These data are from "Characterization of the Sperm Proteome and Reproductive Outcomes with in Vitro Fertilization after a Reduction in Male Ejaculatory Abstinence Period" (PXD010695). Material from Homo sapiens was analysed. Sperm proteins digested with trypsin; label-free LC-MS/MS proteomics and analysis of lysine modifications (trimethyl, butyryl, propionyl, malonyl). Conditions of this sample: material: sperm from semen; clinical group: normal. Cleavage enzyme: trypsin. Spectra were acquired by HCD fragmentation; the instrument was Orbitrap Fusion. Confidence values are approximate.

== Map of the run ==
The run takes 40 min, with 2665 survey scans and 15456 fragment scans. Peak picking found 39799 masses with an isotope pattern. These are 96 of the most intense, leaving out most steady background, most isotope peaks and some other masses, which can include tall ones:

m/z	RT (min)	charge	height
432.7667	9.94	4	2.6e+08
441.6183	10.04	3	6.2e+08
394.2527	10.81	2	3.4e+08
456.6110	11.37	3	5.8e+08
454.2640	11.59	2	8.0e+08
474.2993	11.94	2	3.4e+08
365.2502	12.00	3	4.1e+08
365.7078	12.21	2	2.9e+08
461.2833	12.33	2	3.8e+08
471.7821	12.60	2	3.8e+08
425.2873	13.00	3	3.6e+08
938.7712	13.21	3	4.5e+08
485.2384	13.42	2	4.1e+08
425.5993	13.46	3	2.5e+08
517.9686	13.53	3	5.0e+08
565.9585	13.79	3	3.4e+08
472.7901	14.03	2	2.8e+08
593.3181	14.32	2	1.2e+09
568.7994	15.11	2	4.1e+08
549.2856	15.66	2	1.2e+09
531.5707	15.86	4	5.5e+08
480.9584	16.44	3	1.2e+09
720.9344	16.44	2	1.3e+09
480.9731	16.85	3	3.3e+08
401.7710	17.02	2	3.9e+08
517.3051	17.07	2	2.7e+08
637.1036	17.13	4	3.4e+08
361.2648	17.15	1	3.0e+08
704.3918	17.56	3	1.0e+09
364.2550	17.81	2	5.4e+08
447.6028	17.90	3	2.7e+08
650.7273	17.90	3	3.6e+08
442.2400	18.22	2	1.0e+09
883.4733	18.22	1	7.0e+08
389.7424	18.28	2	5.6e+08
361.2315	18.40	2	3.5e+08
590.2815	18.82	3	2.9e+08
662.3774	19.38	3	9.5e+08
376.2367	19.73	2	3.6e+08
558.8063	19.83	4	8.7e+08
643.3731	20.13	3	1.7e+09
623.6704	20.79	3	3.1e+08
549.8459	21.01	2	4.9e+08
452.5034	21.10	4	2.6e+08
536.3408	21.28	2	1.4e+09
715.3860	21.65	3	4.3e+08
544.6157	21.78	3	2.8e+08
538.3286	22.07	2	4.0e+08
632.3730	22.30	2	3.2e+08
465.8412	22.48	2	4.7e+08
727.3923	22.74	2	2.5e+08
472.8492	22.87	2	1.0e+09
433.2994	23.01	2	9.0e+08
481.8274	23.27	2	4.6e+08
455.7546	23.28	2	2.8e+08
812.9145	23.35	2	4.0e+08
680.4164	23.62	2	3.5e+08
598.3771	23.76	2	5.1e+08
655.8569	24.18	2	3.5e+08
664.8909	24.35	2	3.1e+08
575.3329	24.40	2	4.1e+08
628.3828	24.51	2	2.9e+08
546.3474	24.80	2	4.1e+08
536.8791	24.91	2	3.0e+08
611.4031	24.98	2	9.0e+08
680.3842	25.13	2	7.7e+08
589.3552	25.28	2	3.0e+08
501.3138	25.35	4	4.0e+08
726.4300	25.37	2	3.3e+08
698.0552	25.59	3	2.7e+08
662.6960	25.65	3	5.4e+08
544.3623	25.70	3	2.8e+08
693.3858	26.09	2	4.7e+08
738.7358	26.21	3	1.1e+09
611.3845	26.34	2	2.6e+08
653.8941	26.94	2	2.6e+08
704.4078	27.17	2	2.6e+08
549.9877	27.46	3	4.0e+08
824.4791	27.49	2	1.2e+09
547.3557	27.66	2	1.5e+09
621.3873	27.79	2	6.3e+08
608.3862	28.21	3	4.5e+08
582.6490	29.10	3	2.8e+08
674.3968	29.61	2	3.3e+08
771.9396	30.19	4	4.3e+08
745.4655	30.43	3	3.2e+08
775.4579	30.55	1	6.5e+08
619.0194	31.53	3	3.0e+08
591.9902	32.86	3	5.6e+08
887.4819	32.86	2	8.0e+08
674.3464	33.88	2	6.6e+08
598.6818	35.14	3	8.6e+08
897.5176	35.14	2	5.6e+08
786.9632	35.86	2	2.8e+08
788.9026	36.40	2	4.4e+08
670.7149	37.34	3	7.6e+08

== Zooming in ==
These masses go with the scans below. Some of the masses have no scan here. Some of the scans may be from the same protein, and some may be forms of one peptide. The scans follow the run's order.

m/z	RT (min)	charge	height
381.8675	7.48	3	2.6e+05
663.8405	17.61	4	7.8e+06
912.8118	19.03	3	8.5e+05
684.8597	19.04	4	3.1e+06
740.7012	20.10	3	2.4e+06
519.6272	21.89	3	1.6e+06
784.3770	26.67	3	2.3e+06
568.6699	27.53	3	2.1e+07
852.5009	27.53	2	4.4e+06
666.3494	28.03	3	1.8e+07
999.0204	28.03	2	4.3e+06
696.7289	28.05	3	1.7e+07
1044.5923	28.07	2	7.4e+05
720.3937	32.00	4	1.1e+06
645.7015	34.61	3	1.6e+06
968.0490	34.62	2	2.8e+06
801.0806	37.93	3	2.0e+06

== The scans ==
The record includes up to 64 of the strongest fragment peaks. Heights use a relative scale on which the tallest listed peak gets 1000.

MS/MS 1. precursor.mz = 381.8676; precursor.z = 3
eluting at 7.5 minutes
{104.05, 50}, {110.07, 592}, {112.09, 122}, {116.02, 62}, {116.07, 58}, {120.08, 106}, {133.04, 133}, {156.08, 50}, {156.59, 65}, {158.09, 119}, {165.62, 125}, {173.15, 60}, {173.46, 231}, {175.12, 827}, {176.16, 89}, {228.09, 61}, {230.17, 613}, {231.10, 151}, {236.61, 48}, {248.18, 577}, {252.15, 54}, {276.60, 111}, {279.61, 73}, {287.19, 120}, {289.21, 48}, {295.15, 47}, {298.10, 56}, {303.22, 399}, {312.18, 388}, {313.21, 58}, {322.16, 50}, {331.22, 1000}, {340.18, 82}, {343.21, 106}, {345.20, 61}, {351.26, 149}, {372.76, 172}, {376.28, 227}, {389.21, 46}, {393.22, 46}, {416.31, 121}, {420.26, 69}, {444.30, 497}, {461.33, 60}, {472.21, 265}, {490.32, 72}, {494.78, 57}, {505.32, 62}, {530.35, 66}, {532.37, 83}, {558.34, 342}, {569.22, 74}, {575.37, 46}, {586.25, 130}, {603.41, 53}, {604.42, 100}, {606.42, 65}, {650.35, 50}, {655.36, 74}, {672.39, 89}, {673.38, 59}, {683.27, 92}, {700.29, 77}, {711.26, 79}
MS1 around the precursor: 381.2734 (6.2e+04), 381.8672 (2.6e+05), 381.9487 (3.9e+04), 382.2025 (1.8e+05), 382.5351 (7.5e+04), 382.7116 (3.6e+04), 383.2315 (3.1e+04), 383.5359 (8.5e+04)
Interpretation: [+229.1629]-TLNNC[+57.0215]HR
Assignment confidence: 99%
From: Eosinophil cationic protein (RNASE3, P12724)
Annotated peaks: 331.22 [b(1)], 175.12 [y(1)], 230.17 [intact tag], 110.07 [Imm-H], 444.30 [b(2)], 303.22 [a(1)], 312.18 [y(2)], 558.34 [b(3)], 472.21 [y(3)], 133.04 [Imm-C(cam)], 586.25 [y(4)], 112.09 [Imm-R-NH3], 416.31 [a(2)], 158.09 [y(1)-NH3], 683.27 [y(5)-NH3], 672.39 [b(4)], 700.29 [y(5)], 655.36 [b(4)-NH3], 569.22 [y(4)-NH3], 530.35 [a(3)], 156.59 [y(2)++], 228.09 [y(3)-NH3++], 298.10 [internal-C[+57.0215]H], 236.61 [y(3)++], 295.15 [y(2)-NH3]

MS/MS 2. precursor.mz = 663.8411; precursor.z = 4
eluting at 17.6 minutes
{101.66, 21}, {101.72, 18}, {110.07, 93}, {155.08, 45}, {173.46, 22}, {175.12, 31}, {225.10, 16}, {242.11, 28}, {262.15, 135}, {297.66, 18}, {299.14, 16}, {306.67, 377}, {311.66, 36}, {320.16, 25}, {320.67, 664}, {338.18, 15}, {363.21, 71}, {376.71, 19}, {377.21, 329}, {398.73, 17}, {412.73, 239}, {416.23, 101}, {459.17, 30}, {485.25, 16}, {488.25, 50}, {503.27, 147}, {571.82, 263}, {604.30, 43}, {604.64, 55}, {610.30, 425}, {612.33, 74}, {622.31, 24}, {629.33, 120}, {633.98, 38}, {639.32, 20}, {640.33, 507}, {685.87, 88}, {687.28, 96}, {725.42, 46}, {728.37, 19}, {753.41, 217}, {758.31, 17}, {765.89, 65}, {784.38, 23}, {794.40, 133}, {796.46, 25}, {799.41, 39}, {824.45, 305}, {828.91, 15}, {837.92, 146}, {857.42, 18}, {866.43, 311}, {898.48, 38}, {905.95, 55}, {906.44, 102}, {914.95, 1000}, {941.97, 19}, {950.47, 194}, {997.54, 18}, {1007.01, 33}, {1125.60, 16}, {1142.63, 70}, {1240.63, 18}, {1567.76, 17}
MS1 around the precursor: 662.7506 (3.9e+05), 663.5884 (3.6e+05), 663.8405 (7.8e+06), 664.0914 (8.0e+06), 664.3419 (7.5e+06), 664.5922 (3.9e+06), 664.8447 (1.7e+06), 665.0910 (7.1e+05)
Interpretation: [+229.1629]-ADSHLAPGSGC[+57.0215]IDGAVVATRPESR
Assignment confidence: 99%
From: RBAK downstream neighbor protein (RBAKDN, A6NC62)
Annotated peaks: 914.95 [y(18)++], 320.67 [b(4)++], 640.33 [b(4)], 610.30 [y(18)+++], 377.21 [b(5)++], 866.43 [y(17)++], 824.45 [b(6)], 571.82 [y(11)++], 412.73 [b(6)++], 753.41 [b(5)], 950.47 [y(19)++], 503.27 [b(3)], 837.92 [y(16)++], 262.15 [y(2)], 794.40 [y(15)++], 629.33 [y(12)++], 906.44 [y(18)-NH3++], 416.23 [b(2)], 110.07 [Imm-H], 685.87 [y(13)++], 612.33 [a(4)], 1142.63 [y(11)], 765.89 [y(14)++], 905.95 [y(18)-H2O++], 488.25 [y(4)], 725.42 [a(5)], 155.08 [internal-PG], 799.41 [y(7)-NH3], 633.98 [y(19)+++], 898.48 [y(8)-NH3], 311.66 [b(4)-H2O++], 1007.01 [y(20)++], 175.12 [y(1)], 459.17 [internal-PGSGC[+57.0215]], 242.11 [internal-PGS], 796.46 [a(6)], 622.31 [b(4)-H2O], 784.38 [b(14)++], 941.97 [y(19)-NH3++], 728.37 [y(6)-NH3], 857.42 [y(17)-H2O++], 997.54 [y(9)-NH3], 1240.63 [y(12)-NH3], 485.25 [b(3)-H2O], 1125.60 [y(11)-NH3], 225.10 [internal-SH], 299.14 [internal-PGSG], 828.91 [y(16)-H2O++], 338.18 [internal-SHL]

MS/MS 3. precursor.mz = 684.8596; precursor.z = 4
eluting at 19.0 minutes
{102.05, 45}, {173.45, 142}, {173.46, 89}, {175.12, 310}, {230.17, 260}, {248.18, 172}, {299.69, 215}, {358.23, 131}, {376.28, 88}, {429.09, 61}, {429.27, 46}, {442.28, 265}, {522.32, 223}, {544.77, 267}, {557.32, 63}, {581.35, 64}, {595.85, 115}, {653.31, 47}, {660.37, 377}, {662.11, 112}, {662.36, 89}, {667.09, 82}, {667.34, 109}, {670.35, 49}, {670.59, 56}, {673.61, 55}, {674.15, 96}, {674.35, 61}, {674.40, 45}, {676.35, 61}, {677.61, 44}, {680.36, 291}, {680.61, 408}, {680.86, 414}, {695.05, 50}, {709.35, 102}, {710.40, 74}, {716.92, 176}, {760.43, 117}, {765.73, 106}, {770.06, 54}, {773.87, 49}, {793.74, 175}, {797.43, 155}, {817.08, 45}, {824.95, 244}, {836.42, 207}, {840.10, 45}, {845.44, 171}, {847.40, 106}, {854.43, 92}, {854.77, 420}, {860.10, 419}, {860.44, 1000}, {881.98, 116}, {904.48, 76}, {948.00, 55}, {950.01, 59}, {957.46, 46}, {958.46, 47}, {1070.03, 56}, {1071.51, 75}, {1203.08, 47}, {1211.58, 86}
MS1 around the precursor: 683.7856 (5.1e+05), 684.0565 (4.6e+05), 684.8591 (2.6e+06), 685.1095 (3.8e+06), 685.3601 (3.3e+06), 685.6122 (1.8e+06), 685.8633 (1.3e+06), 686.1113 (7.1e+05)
Interpretation: [+229.1629]-QAQEK[+229.1629]FELSENC[+57.0215]SERPGLR
Assignment confidence: 99%
From: Dynactin subunit 1 (DCTN1, Q14203)
Annotated peaks: 854.77 [b(18)+++], 680.86 [p-NH3++++ isotope], 680.61 [p-NH3++++], 660.37 [b(7)++], 175.12 [y(1)], 680.36 [p-H2O++++], 544.77 [y(9)++], 442.28 [y(4)], 230.17 [intact tag], 824.95 [b(10)++], 522.32 [b(5)++], 299.69 [y(5)++], 716.92 [b(8)++], 793.74 [y(18)+++], 797.43 [y(7)-NH3], 358.23 [b(1)], 760.43 [b(9)++], 881.98 [b(11)++], 595.85 [b(6)++], 765.73 [b(15)+++], 847.40 [y(14)++], 709.35 [y(12)++], 1071.51 [y(9)-NH3], 710.40 [y(6)-NH3], 581.35 [y(5)-NH3], 557.32 [b(3)], 1070.03 [b(14)++], 770.06 [y(17)+++], 773.87 [y(13)++], 958.46 [y(8)-NH3 isotope], 957.46 [y(8)-NH3], 429.27 [b(2)], 102.05 [Imm-E], 817.08 [b(17)+++]

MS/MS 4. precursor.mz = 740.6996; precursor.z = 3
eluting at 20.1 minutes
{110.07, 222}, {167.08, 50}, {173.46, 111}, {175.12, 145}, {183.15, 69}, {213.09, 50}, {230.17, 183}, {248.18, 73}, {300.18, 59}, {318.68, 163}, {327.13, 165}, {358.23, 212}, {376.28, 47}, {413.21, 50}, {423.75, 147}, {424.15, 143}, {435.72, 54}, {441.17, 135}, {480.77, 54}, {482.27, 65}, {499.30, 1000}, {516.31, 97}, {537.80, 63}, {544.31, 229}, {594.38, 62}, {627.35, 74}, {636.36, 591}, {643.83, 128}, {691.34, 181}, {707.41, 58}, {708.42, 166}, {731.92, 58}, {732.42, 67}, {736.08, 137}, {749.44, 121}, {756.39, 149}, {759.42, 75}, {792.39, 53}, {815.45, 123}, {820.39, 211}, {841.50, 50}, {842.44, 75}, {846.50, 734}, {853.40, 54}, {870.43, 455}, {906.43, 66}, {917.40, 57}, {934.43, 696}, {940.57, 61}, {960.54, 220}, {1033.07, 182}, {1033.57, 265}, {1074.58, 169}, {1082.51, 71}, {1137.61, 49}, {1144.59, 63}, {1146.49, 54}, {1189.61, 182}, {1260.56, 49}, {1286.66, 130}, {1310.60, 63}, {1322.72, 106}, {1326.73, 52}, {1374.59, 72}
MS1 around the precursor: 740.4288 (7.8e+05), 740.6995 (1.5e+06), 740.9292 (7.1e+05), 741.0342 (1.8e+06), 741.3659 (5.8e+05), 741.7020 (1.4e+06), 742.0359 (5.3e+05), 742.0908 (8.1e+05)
Interpretation: [+229.1629]-QWM[+15.9949]ENPN[+0.9840]NNPIHPNLR
Assignment confidence: 98%
From: Aminopeptidase N (ANPEP, P15144)
Annotated peaks: 499.30 [y(4)], 846.50 [y(7)], 934.43 [b(5)], 636.36 [y(5)], 870.43 [b(5)-CH4SO], 544.31 [b(2)], 110.07 [Imm-H], 960.54 [y(8)], 358.23 [b(1)], 820.39 [b(4)], 230.17 [intact tag], 1189.61 [y(10)], 691.34 [b(3)], 1074.58 [y(9)], 327.13 [internal-NPN[+0.9840]], 318.68 [y(5)++], 756.39 [b(4)-CH4SO], 423.75 [y(7)++], 175.12 [y(1)], 441.17 [internal-NPN[+0.9840]N], 1286.66 [y(11)], 643.83 [y(11)++], 749.44 [y(6)], 516.31 [a(2)], 627.35 [b(3)-CH4SO], 1374.59 [b(9)], 1082.51 [b(7)-CH4SO], 732.42 [y(6)-NH3], 906.43 [a(5)], 482.27 [y(4)-NH3], 1310.60 [b(9)-CH4SO], 537.80 [y(9)++], 917.40 [b(5)-NH3], 480.77 [y(8)++], 792.39 [a(4)], 213.09 [internal-PN[+0.9840]], 1260.56 [b(8)]

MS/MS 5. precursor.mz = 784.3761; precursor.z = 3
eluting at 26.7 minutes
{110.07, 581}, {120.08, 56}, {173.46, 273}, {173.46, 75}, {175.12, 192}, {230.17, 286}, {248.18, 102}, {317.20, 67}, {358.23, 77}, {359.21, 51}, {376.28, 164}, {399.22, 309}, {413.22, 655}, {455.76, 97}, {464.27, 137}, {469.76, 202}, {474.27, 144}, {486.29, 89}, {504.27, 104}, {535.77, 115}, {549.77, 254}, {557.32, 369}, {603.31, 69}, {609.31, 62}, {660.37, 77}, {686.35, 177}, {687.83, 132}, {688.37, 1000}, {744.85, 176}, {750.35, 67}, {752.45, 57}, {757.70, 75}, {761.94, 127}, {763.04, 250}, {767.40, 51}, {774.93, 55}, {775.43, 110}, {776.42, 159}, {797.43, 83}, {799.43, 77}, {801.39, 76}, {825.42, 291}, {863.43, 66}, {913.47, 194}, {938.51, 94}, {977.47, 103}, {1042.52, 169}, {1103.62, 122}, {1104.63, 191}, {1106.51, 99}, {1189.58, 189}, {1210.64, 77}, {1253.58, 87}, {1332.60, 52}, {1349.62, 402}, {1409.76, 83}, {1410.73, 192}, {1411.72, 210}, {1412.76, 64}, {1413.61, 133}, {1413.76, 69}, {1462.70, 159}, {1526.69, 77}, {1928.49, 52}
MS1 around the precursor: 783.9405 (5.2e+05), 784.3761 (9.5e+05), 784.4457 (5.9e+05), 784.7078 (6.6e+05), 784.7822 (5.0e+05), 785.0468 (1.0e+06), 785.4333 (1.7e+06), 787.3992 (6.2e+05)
Interpretation: [+229.1629]-QQAMHLC[+57.0215]FENLM[+15.9949]EGIER
Assignment confidence: 99%
From: Exportin-7 (XPO7, Q9UIA9)
Annotated peaks: 688.37 [b(4)], 413.22 [b(5)++], 110.07 [Imm-H], 1349.62 [y(11)-CH4SO], 557.32 [b(3)], 825.42 [b(5)], 230.17 [intact tag], 549.77 [b(7)++], 763.04 [p-CH4SO+++], 469.76 [b(6)++], 913.47 [y(8)-CH4SO], 175.12 [y(1)], 1189.58 [y(10)-CH4SO], 686.35 [y(6)-CH4SO], 744.85 [b(10)++], 1042.52 [y(9)-CH4SO], 1462.70 [y(12)-CH4SO], 474.27 [y(4)], 1413.61 [y(11)], 687.83 [b(9)++], 977.47 [y(8)], 1106.51 [y(9)], 938.51 [b(6)], 486.29 [b(2)], 1253.58 [y(10)], 797.43 [a(5)], 799.43 [y(7)-CH4SO], 660.37 [a(4)], 358.23 [b(1)], 1526.69 [y(12)], 801.39 [b(11)++], 603.31 [y(5)], 750.35 [y(6)], 863.43 [y(7)], 120.08 [Imm-F]

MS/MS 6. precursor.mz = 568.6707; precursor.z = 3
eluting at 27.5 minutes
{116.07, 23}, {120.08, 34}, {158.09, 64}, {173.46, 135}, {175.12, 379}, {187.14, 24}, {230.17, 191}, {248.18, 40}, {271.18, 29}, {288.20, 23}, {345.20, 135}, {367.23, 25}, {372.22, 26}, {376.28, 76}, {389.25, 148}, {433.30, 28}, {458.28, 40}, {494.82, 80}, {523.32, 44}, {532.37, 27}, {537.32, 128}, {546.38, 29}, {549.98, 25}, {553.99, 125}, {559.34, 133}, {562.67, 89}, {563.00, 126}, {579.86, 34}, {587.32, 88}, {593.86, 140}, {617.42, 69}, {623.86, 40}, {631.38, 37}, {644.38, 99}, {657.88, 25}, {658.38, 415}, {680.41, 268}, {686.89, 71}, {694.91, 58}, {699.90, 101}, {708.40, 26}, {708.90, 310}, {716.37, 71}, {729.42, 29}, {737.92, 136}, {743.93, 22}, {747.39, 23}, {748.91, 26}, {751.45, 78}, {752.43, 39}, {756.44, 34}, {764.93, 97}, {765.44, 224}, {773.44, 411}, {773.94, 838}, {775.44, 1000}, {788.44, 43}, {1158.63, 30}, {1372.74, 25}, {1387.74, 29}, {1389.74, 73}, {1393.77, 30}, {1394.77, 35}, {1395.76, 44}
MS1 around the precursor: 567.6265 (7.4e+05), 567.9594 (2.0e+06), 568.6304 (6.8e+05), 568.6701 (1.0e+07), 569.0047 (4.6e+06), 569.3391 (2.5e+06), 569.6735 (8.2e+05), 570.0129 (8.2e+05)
Interpretation: [+229.1629]-DLEEK[+229.1629]LETLR
Assignment confidence: 99%
From: Dynactin subunit 1 (DCTN1, Q14203)
Annotated peaks: 658.38 [b(7)++], 175.12 [y(1)], 708.90 [b(8)++], 680.41 [y(9)++], 765.44 [b(9)++], 230.17 [intact tag], 389.25 [y(3)], 593.86 [b(6)++], 345.20 [b(1)], 559.34 [y(7)++], 537.32 [b(5)++], 563.00 [p-H2O+++ isotope], 699.90 [b(8)-H2O++], 562.67 [p-H2O+++], 587.32 [b(3)], 494.82 [y(6)++], 716.37 [b(4)], 158.09 [y(1)-NH3], 458.28 [b(2)], 623.86 [y(8)++], 631.38 [y(5)], 756.44 [b(9)-H2O++], 271.18 [y(2)-NH3], 372.22 [y(3)-NH3], 288.20 [y(2)]

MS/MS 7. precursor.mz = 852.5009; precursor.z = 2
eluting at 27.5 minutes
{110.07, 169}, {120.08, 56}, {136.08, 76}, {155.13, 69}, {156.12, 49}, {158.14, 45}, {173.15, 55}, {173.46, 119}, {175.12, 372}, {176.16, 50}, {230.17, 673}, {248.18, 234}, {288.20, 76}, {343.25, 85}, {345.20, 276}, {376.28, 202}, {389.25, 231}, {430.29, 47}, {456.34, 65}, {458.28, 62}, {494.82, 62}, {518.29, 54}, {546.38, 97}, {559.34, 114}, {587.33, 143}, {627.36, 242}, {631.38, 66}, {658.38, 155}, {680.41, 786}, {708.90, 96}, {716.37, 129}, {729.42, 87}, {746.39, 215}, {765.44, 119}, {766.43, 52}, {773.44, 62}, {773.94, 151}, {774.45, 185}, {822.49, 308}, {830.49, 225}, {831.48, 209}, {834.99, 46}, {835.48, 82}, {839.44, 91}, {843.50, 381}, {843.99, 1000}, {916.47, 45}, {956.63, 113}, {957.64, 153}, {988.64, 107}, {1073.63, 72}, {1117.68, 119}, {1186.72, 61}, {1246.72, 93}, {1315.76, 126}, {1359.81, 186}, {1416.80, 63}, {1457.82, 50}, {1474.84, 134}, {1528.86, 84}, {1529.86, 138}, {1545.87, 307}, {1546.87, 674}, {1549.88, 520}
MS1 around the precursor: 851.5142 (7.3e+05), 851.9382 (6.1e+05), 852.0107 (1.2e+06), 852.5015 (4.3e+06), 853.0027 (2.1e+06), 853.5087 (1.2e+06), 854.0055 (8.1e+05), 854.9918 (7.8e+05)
The same neutral mass as scan 6, at another charge and at about the same time. Recurring here: scan 6's b(9)++, y(1), y(2), y(3), y(5), y(6)++, y(7)++ and y(9)++.
Interpretation: [+229.1629]-DLEEK[+229.1629]LETLR
Assignment confidence: 99%
From: Dynactin subunit 1 (DCTN1, Q14203)
Annotated peaks: 843.99 [p-NH3++], 680.41 [y(9)++], 230.17 [intact tag], 843.50 [p-H2O++], 175.12 [y(1)], 345.20 [b(1)], 389.25 [y(3)], 1359.81 [y(9)], 658.38 [b(7)++], 587.33 [b(3)], 716.37 [b(4)], 1315.76 [b(7)], 765.44 [b(9)++], 1117.68 [y(7)], 559.34 [y(7)++], 988.64 [y(6)], 708.90 [b(8)++], 1246.72 [y(8)], 288.20 [y(2)], 1073.63 [b(5)], 631.38 [y(5)], 1416.80 [b(8)], 494.82 [y(6)++], 458.28 [b(2)], 1186.72 [b(6)], 518.29 [y(4)], 430.29 [a(2)]

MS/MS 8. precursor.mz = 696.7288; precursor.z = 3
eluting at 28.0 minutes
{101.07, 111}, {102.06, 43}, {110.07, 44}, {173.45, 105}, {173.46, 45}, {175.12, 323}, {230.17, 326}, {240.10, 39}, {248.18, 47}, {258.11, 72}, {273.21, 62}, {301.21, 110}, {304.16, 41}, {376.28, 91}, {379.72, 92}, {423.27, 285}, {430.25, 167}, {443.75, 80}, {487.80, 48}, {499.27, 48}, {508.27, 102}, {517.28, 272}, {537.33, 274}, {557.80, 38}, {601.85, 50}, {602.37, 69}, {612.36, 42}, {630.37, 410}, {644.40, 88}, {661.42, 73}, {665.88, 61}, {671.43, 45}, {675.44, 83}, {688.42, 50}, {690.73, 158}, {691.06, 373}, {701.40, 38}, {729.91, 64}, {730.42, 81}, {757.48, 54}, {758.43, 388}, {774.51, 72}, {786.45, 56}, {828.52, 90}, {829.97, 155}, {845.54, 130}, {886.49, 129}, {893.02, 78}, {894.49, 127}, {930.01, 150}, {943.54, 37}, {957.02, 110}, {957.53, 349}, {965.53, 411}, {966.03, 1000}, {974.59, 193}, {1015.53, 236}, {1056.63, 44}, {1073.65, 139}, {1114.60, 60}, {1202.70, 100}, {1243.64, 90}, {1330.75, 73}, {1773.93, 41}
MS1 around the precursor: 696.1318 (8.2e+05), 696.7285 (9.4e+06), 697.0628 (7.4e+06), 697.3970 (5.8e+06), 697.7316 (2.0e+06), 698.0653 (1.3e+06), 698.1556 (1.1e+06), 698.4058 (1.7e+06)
Interpretation: [+229.1629]-AESLQQEVEALK[+229.1629]ER
Assignment confidence: 99%
From: Dynactin subunit 1 (DCTN1, Q14203)
Annotated peaks: 630.37 [b(4)], 758.43 [b(5)], 691.06 [p-NH3+++], 957.53 [b(13)++], 230.17 [intact tag], 175.12 [y(1)], 423.27 [y(5)++], 537.33 [y(7)++], 517.28 [b(3)], 1015.53 [b(7)], 974.59 [y(6)], 430.25 [b(2)], 690.73 [p-H2O+++], 829.97 [y(12)++], 1073.65 [y(7)], 845.54 [y(5)], 886.49 [b(6)], 894.49 [y(13)++], 101.07 [Imm-Q], 301.21 [b(1)], 1202.70 [y(8)], 1243.64 [b(9)], 828.52 [y(5)-NH3], 644.40 [y(3)-NH3], 893.02 [b(12)++], 1330.75 [y(9)], 661.42 [y(3)], 774.51 [y(4)], 258.11 [internal-QE], 602.37 [a(4)], 729.91 [y(10)++], 273.21 [a(1)], 665.88 [y(9)++], 1114.60 [b(8)], 786.45 [y(11)++], 757.48 [y(4)-NH3], 601.85 [y(8)++], 487.80 [y(6)++], 499.27 [b(3)-H2O], 671.43 [internal-EALK[+229.1629]], 1056.63 [y(7)-NH3], 102.06 [Imm-E], 612.36 [b(4)-H2O], 304.16 [y(2)], 240.10 [internal-QE-H2O]

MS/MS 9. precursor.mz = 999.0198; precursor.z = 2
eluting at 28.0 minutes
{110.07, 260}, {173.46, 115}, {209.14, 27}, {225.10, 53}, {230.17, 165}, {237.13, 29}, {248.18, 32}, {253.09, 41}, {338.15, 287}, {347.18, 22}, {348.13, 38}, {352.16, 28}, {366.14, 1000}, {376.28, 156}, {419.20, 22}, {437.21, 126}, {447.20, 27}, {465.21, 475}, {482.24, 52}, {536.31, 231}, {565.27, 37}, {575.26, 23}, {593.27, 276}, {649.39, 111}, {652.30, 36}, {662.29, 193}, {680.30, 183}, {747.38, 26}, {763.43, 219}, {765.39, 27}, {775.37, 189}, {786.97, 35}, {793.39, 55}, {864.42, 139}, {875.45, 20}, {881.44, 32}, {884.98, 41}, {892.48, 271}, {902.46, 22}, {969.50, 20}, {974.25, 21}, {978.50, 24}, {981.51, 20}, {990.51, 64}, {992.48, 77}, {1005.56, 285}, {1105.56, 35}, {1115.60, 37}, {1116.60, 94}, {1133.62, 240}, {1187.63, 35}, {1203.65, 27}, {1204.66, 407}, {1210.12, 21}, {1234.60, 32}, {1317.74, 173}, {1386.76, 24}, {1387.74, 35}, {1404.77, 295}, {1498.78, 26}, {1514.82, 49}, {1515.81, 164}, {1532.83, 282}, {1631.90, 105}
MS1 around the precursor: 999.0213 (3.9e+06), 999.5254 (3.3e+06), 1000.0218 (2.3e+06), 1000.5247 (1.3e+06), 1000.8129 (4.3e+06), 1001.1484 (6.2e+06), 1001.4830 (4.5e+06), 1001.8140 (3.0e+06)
Interpretation: [+42.0106]-ADHVQSLAQLENLC[+57.0215]K[+229.1629]
Assignment confidence: 99%
From: Exportin-7 (XPO7, Q9UIA9)
Annotated peaks: 366.14 [b(3)], 465.21 [b(4)], 1204.66 [y(8)], 1404.77 [y(10)], 338.15 [a(3)], 1005.56 [y(6)], 1532.83 [y(11)], 593.27 [b(5)], 892.48 [y(5)], 110.07 [Imm-H], 1133.62 [y(7)], 536.31 [y(2)], 763.43 [y(4)], 662.29 [b(6)-H2O], 775.37 [b(7)-H2O], 680.30 [b(6)], 1317.74 [y(9)], 230.17 [intact tag], 1515.81 [y(11)-NH3], 376.28 [y(1)], 864.42 [b(8)], 437.21 [a(4)], 649.39 [y(3)], 1631.90 [y(12)], 1116.60 [y(7)-NH3], 992.48 [b(9)], 990.51 [p-NH3++], 793.39 [b(7)], 225.10 [internal-DH-CO], 1514.82 [y(11)-H2O], 253.09 [internal-DH], 884.98 [y(13)++], 348.13 [b(3)-H2O], 1115.60 [y(7)-H2O], 565.27 [a(5)], 652.30 [a(6)], 1105.56 [b(10)], 1387.74 [y(10)-NH3], 1187.63 [y(8)-NH3], 1234.60 [b(11)], 237.13 [internal-HV], 352.16 [internal-DHV], 765.39 [a(7)], 209.14 [internal-HV-CO], 447.20 [b(4)-H2O], 1386.76 [y(10)-H2O], 575.26 [b(5)-H2O], 875.45 [y(5)-NH3]

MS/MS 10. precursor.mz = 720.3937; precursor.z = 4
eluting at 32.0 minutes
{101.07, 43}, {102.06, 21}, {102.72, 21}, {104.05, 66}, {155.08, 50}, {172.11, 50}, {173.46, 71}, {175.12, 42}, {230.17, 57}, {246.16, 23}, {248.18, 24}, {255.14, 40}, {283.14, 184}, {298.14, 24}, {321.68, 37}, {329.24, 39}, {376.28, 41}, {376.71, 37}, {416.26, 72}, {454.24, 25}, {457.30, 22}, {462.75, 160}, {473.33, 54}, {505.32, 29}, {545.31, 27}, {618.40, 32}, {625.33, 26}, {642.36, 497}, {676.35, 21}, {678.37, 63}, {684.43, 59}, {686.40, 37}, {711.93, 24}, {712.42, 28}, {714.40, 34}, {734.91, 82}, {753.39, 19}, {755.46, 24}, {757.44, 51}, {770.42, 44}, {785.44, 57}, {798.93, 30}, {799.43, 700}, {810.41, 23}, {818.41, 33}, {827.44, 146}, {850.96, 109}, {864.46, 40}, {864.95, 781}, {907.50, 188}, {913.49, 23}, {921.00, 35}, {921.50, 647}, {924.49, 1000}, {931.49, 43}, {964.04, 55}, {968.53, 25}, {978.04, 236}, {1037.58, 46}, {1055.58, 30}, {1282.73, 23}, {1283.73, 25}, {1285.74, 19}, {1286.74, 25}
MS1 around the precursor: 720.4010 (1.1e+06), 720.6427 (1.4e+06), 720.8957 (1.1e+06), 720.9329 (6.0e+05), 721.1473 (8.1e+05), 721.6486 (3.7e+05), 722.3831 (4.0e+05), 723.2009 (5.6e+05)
Interpretation: [+229.1629]-VQQELSRPGMLEMLLPGQPEAVAR
Assignment confidence: 99%
From: Glutathione synthetase (GSS, P48637)
Annotated peaks: 924.49 [y(9)], 864.95 [b(13)++], 799.43 [b(12)++], 921.50 [b(14)++], 642.36 [y(6)], 978.04 [b(15)++], 283.14 [internal-PGQ], 462.75 [y(9)++], 827.44 [y(8)], 734.91 [b(11)++], 416.26 [y(4)], 104.05 [Imm-M], 678.37 [b(10)++], 230.17 [intact tag], 155.08 [internal-PG], 1037.58 [y(10)], 770.42 [y(7)], 101.07 [Imm-Q], 175.12 [y(1)], 329.24 [b(1)], 686.40 [a(4)], 321.68 [y(6)++], 376.71 [y(7)-H2O++], 714.40 [b(4)], 545.31 [y(5)], 625.33 [y(6)-NH3], 454.24 [y(9)-NH3++], 298.14 [internal-PEA], 810.41 [y(8)-NH3], 246.16 [y(2)], 457.30 [b(2)], 102.06 [Imm-E], 753.39 [y(7)-NH3]

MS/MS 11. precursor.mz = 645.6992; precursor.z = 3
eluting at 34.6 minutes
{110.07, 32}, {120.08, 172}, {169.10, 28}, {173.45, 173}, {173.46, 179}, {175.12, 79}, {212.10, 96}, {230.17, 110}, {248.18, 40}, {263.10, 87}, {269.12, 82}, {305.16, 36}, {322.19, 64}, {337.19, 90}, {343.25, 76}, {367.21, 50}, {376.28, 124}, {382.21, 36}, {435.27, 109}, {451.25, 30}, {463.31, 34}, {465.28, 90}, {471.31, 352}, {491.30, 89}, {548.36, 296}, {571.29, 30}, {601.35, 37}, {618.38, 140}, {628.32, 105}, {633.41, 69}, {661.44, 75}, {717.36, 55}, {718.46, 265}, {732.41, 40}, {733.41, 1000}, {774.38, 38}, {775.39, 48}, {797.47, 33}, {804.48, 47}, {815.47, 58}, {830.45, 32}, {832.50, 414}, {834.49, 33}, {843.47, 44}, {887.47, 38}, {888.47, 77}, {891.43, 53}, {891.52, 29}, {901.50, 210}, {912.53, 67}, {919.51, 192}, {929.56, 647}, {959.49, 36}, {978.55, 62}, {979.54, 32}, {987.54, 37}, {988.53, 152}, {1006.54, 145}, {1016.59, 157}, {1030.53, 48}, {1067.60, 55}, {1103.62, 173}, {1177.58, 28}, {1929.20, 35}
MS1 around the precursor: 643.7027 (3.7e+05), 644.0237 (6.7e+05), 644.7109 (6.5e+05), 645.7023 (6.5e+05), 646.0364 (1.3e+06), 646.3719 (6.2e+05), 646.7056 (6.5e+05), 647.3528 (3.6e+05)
Interpretation: [+229.1629]-LQFDVSSPNGILLFR
Assignment confidence: 99%
From: Exportin-7 (XPO7, Q9UIA9)
Annotated peaks: 733.41 [b(4)], 929.56 [y(8)], 471.31 [b(2)], 548.36 [y(4)], 718.46 [y(6)], 901.50 [b(6)-H2O], 919.51 [b(6)], 1103.62 [y(10)], 120.08 [Imm-F], 1016.59 [y(9)], 988.53 [b(7)-H2O], 1006.54 [b(7)], 618.38 [b(3)], 230.17 [intact tag], 435.27 [y(3)], 212.10 [internal-PN], 465.28 [y(8)++], 263.10 [internal-FD], 269.12 [internal-PNG], 175.12 [y(1)], 343.25 [b(1)], 661.44 [y(5)], 912.53 [y(8)-NH3], 322.19 [y(2)], 978.55 [a(7)], 815.47 [y(7)-NH3], 601.35 [b(3)-NH3], 305.16 [y(2)-NH3], 382.21 [internal-PNGI], 891.52 [a(6)]

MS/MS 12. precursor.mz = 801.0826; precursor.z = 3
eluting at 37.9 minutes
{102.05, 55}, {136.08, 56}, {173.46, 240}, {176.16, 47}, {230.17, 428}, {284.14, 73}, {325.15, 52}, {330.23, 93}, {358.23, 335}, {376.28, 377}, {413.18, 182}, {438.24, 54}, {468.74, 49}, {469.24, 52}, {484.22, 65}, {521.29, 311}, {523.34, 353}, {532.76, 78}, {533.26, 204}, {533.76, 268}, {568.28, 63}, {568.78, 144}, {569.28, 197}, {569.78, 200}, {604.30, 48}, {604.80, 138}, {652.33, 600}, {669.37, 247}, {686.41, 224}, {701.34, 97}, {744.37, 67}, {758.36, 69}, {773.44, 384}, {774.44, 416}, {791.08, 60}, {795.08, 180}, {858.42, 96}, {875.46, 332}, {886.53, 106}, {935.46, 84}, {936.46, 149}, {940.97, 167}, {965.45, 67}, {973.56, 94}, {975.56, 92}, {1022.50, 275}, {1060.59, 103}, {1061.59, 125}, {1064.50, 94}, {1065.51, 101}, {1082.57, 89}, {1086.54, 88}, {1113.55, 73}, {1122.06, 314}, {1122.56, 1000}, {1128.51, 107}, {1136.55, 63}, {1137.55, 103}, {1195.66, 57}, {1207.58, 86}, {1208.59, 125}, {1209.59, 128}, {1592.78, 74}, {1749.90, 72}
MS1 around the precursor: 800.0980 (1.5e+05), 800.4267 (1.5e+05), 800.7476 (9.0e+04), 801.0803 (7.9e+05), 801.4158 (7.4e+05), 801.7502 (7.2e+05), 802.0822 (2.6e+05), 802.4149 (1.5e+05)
Interpretation: no confident match

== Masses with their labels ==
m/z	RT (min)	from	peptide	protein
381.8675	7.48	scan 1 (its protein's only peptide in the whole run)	[+229.1629]-TLNNC[+57.0215]HR	RNASE3 (rests on one peptide)
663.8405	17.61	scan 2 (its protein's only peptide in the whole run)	[+229.1629]-ADSHLAPGSGC[+57.0215]IDGAVVATRPESR	RBAKDN (rests on one peptide)
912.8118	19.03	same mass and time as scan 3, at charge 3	[+229.1629]-QAQEK[+229.1629]FELSENC[+57.0215]SERPGLR	DCTN1
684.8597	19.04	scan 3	[+229.1629]-QAQEK[+229.1629]FELSENC[+57.0215]SERPGLR	DCTN1
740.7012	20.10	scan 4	[+229.1629]-QWM[+15.9949]ENPN[+0.9840]NNPIHPNLR	ANPEP
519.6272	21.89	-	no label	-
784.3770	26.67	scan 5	[+229.1629]-QQAMHLC[+57.0215]FENLM[+15.9949]EGIER	XPO7
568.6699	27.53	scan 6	[+229.1629]-DLEEK[+229.1629]LETLR	DCTN1
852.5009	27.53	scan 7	[+229.1629]-DLEEK[+229.1629]LETLR	DCTN1
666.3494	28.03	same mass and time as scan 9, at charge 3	[+42.0106]-ADHVQSLAQLENLC[+57.0215]K[+229.1629]	XPO7
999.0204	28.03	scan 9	[+42.0106]-ADHVQSLAQLENLC[+57.0215]K[+229.1629]	XPO7
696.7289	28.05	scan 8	[+229.1629]-AESLQQEVEALK[+229.1629]ER	DCTN1
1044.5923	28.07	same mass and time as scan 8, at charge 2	[+229.1629]-AESLQQEVEALK[+229.1629]ER	DCTN1
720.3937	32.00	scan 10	[+229.1629]-VQQELSRPGMLEMLLPGQPEAVAR	GSS
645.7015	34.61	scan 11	[+229.1629]-LQFDVSSPNGILLFR	XPO7
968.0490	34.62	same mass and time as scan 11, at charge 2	[+229.1629]-LQFDVSSPNGILLFR	XPO7
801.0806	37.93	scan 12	no label	-

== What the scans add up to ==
- Scans 3, 6, 7 and 8: 3 peptides of Dynactin subunit 1 (DCTN1, Q14203). These scans cover residues 226-235, 318-331 and 625-643 of its 1278 residues.
- Scans 5, 9 and 11: 3 peptides of Exportin-7 (XPO7, Q9UIA9). These scans cover residues 2-16, 786-800 and 1032-1048 of its 1087 residues.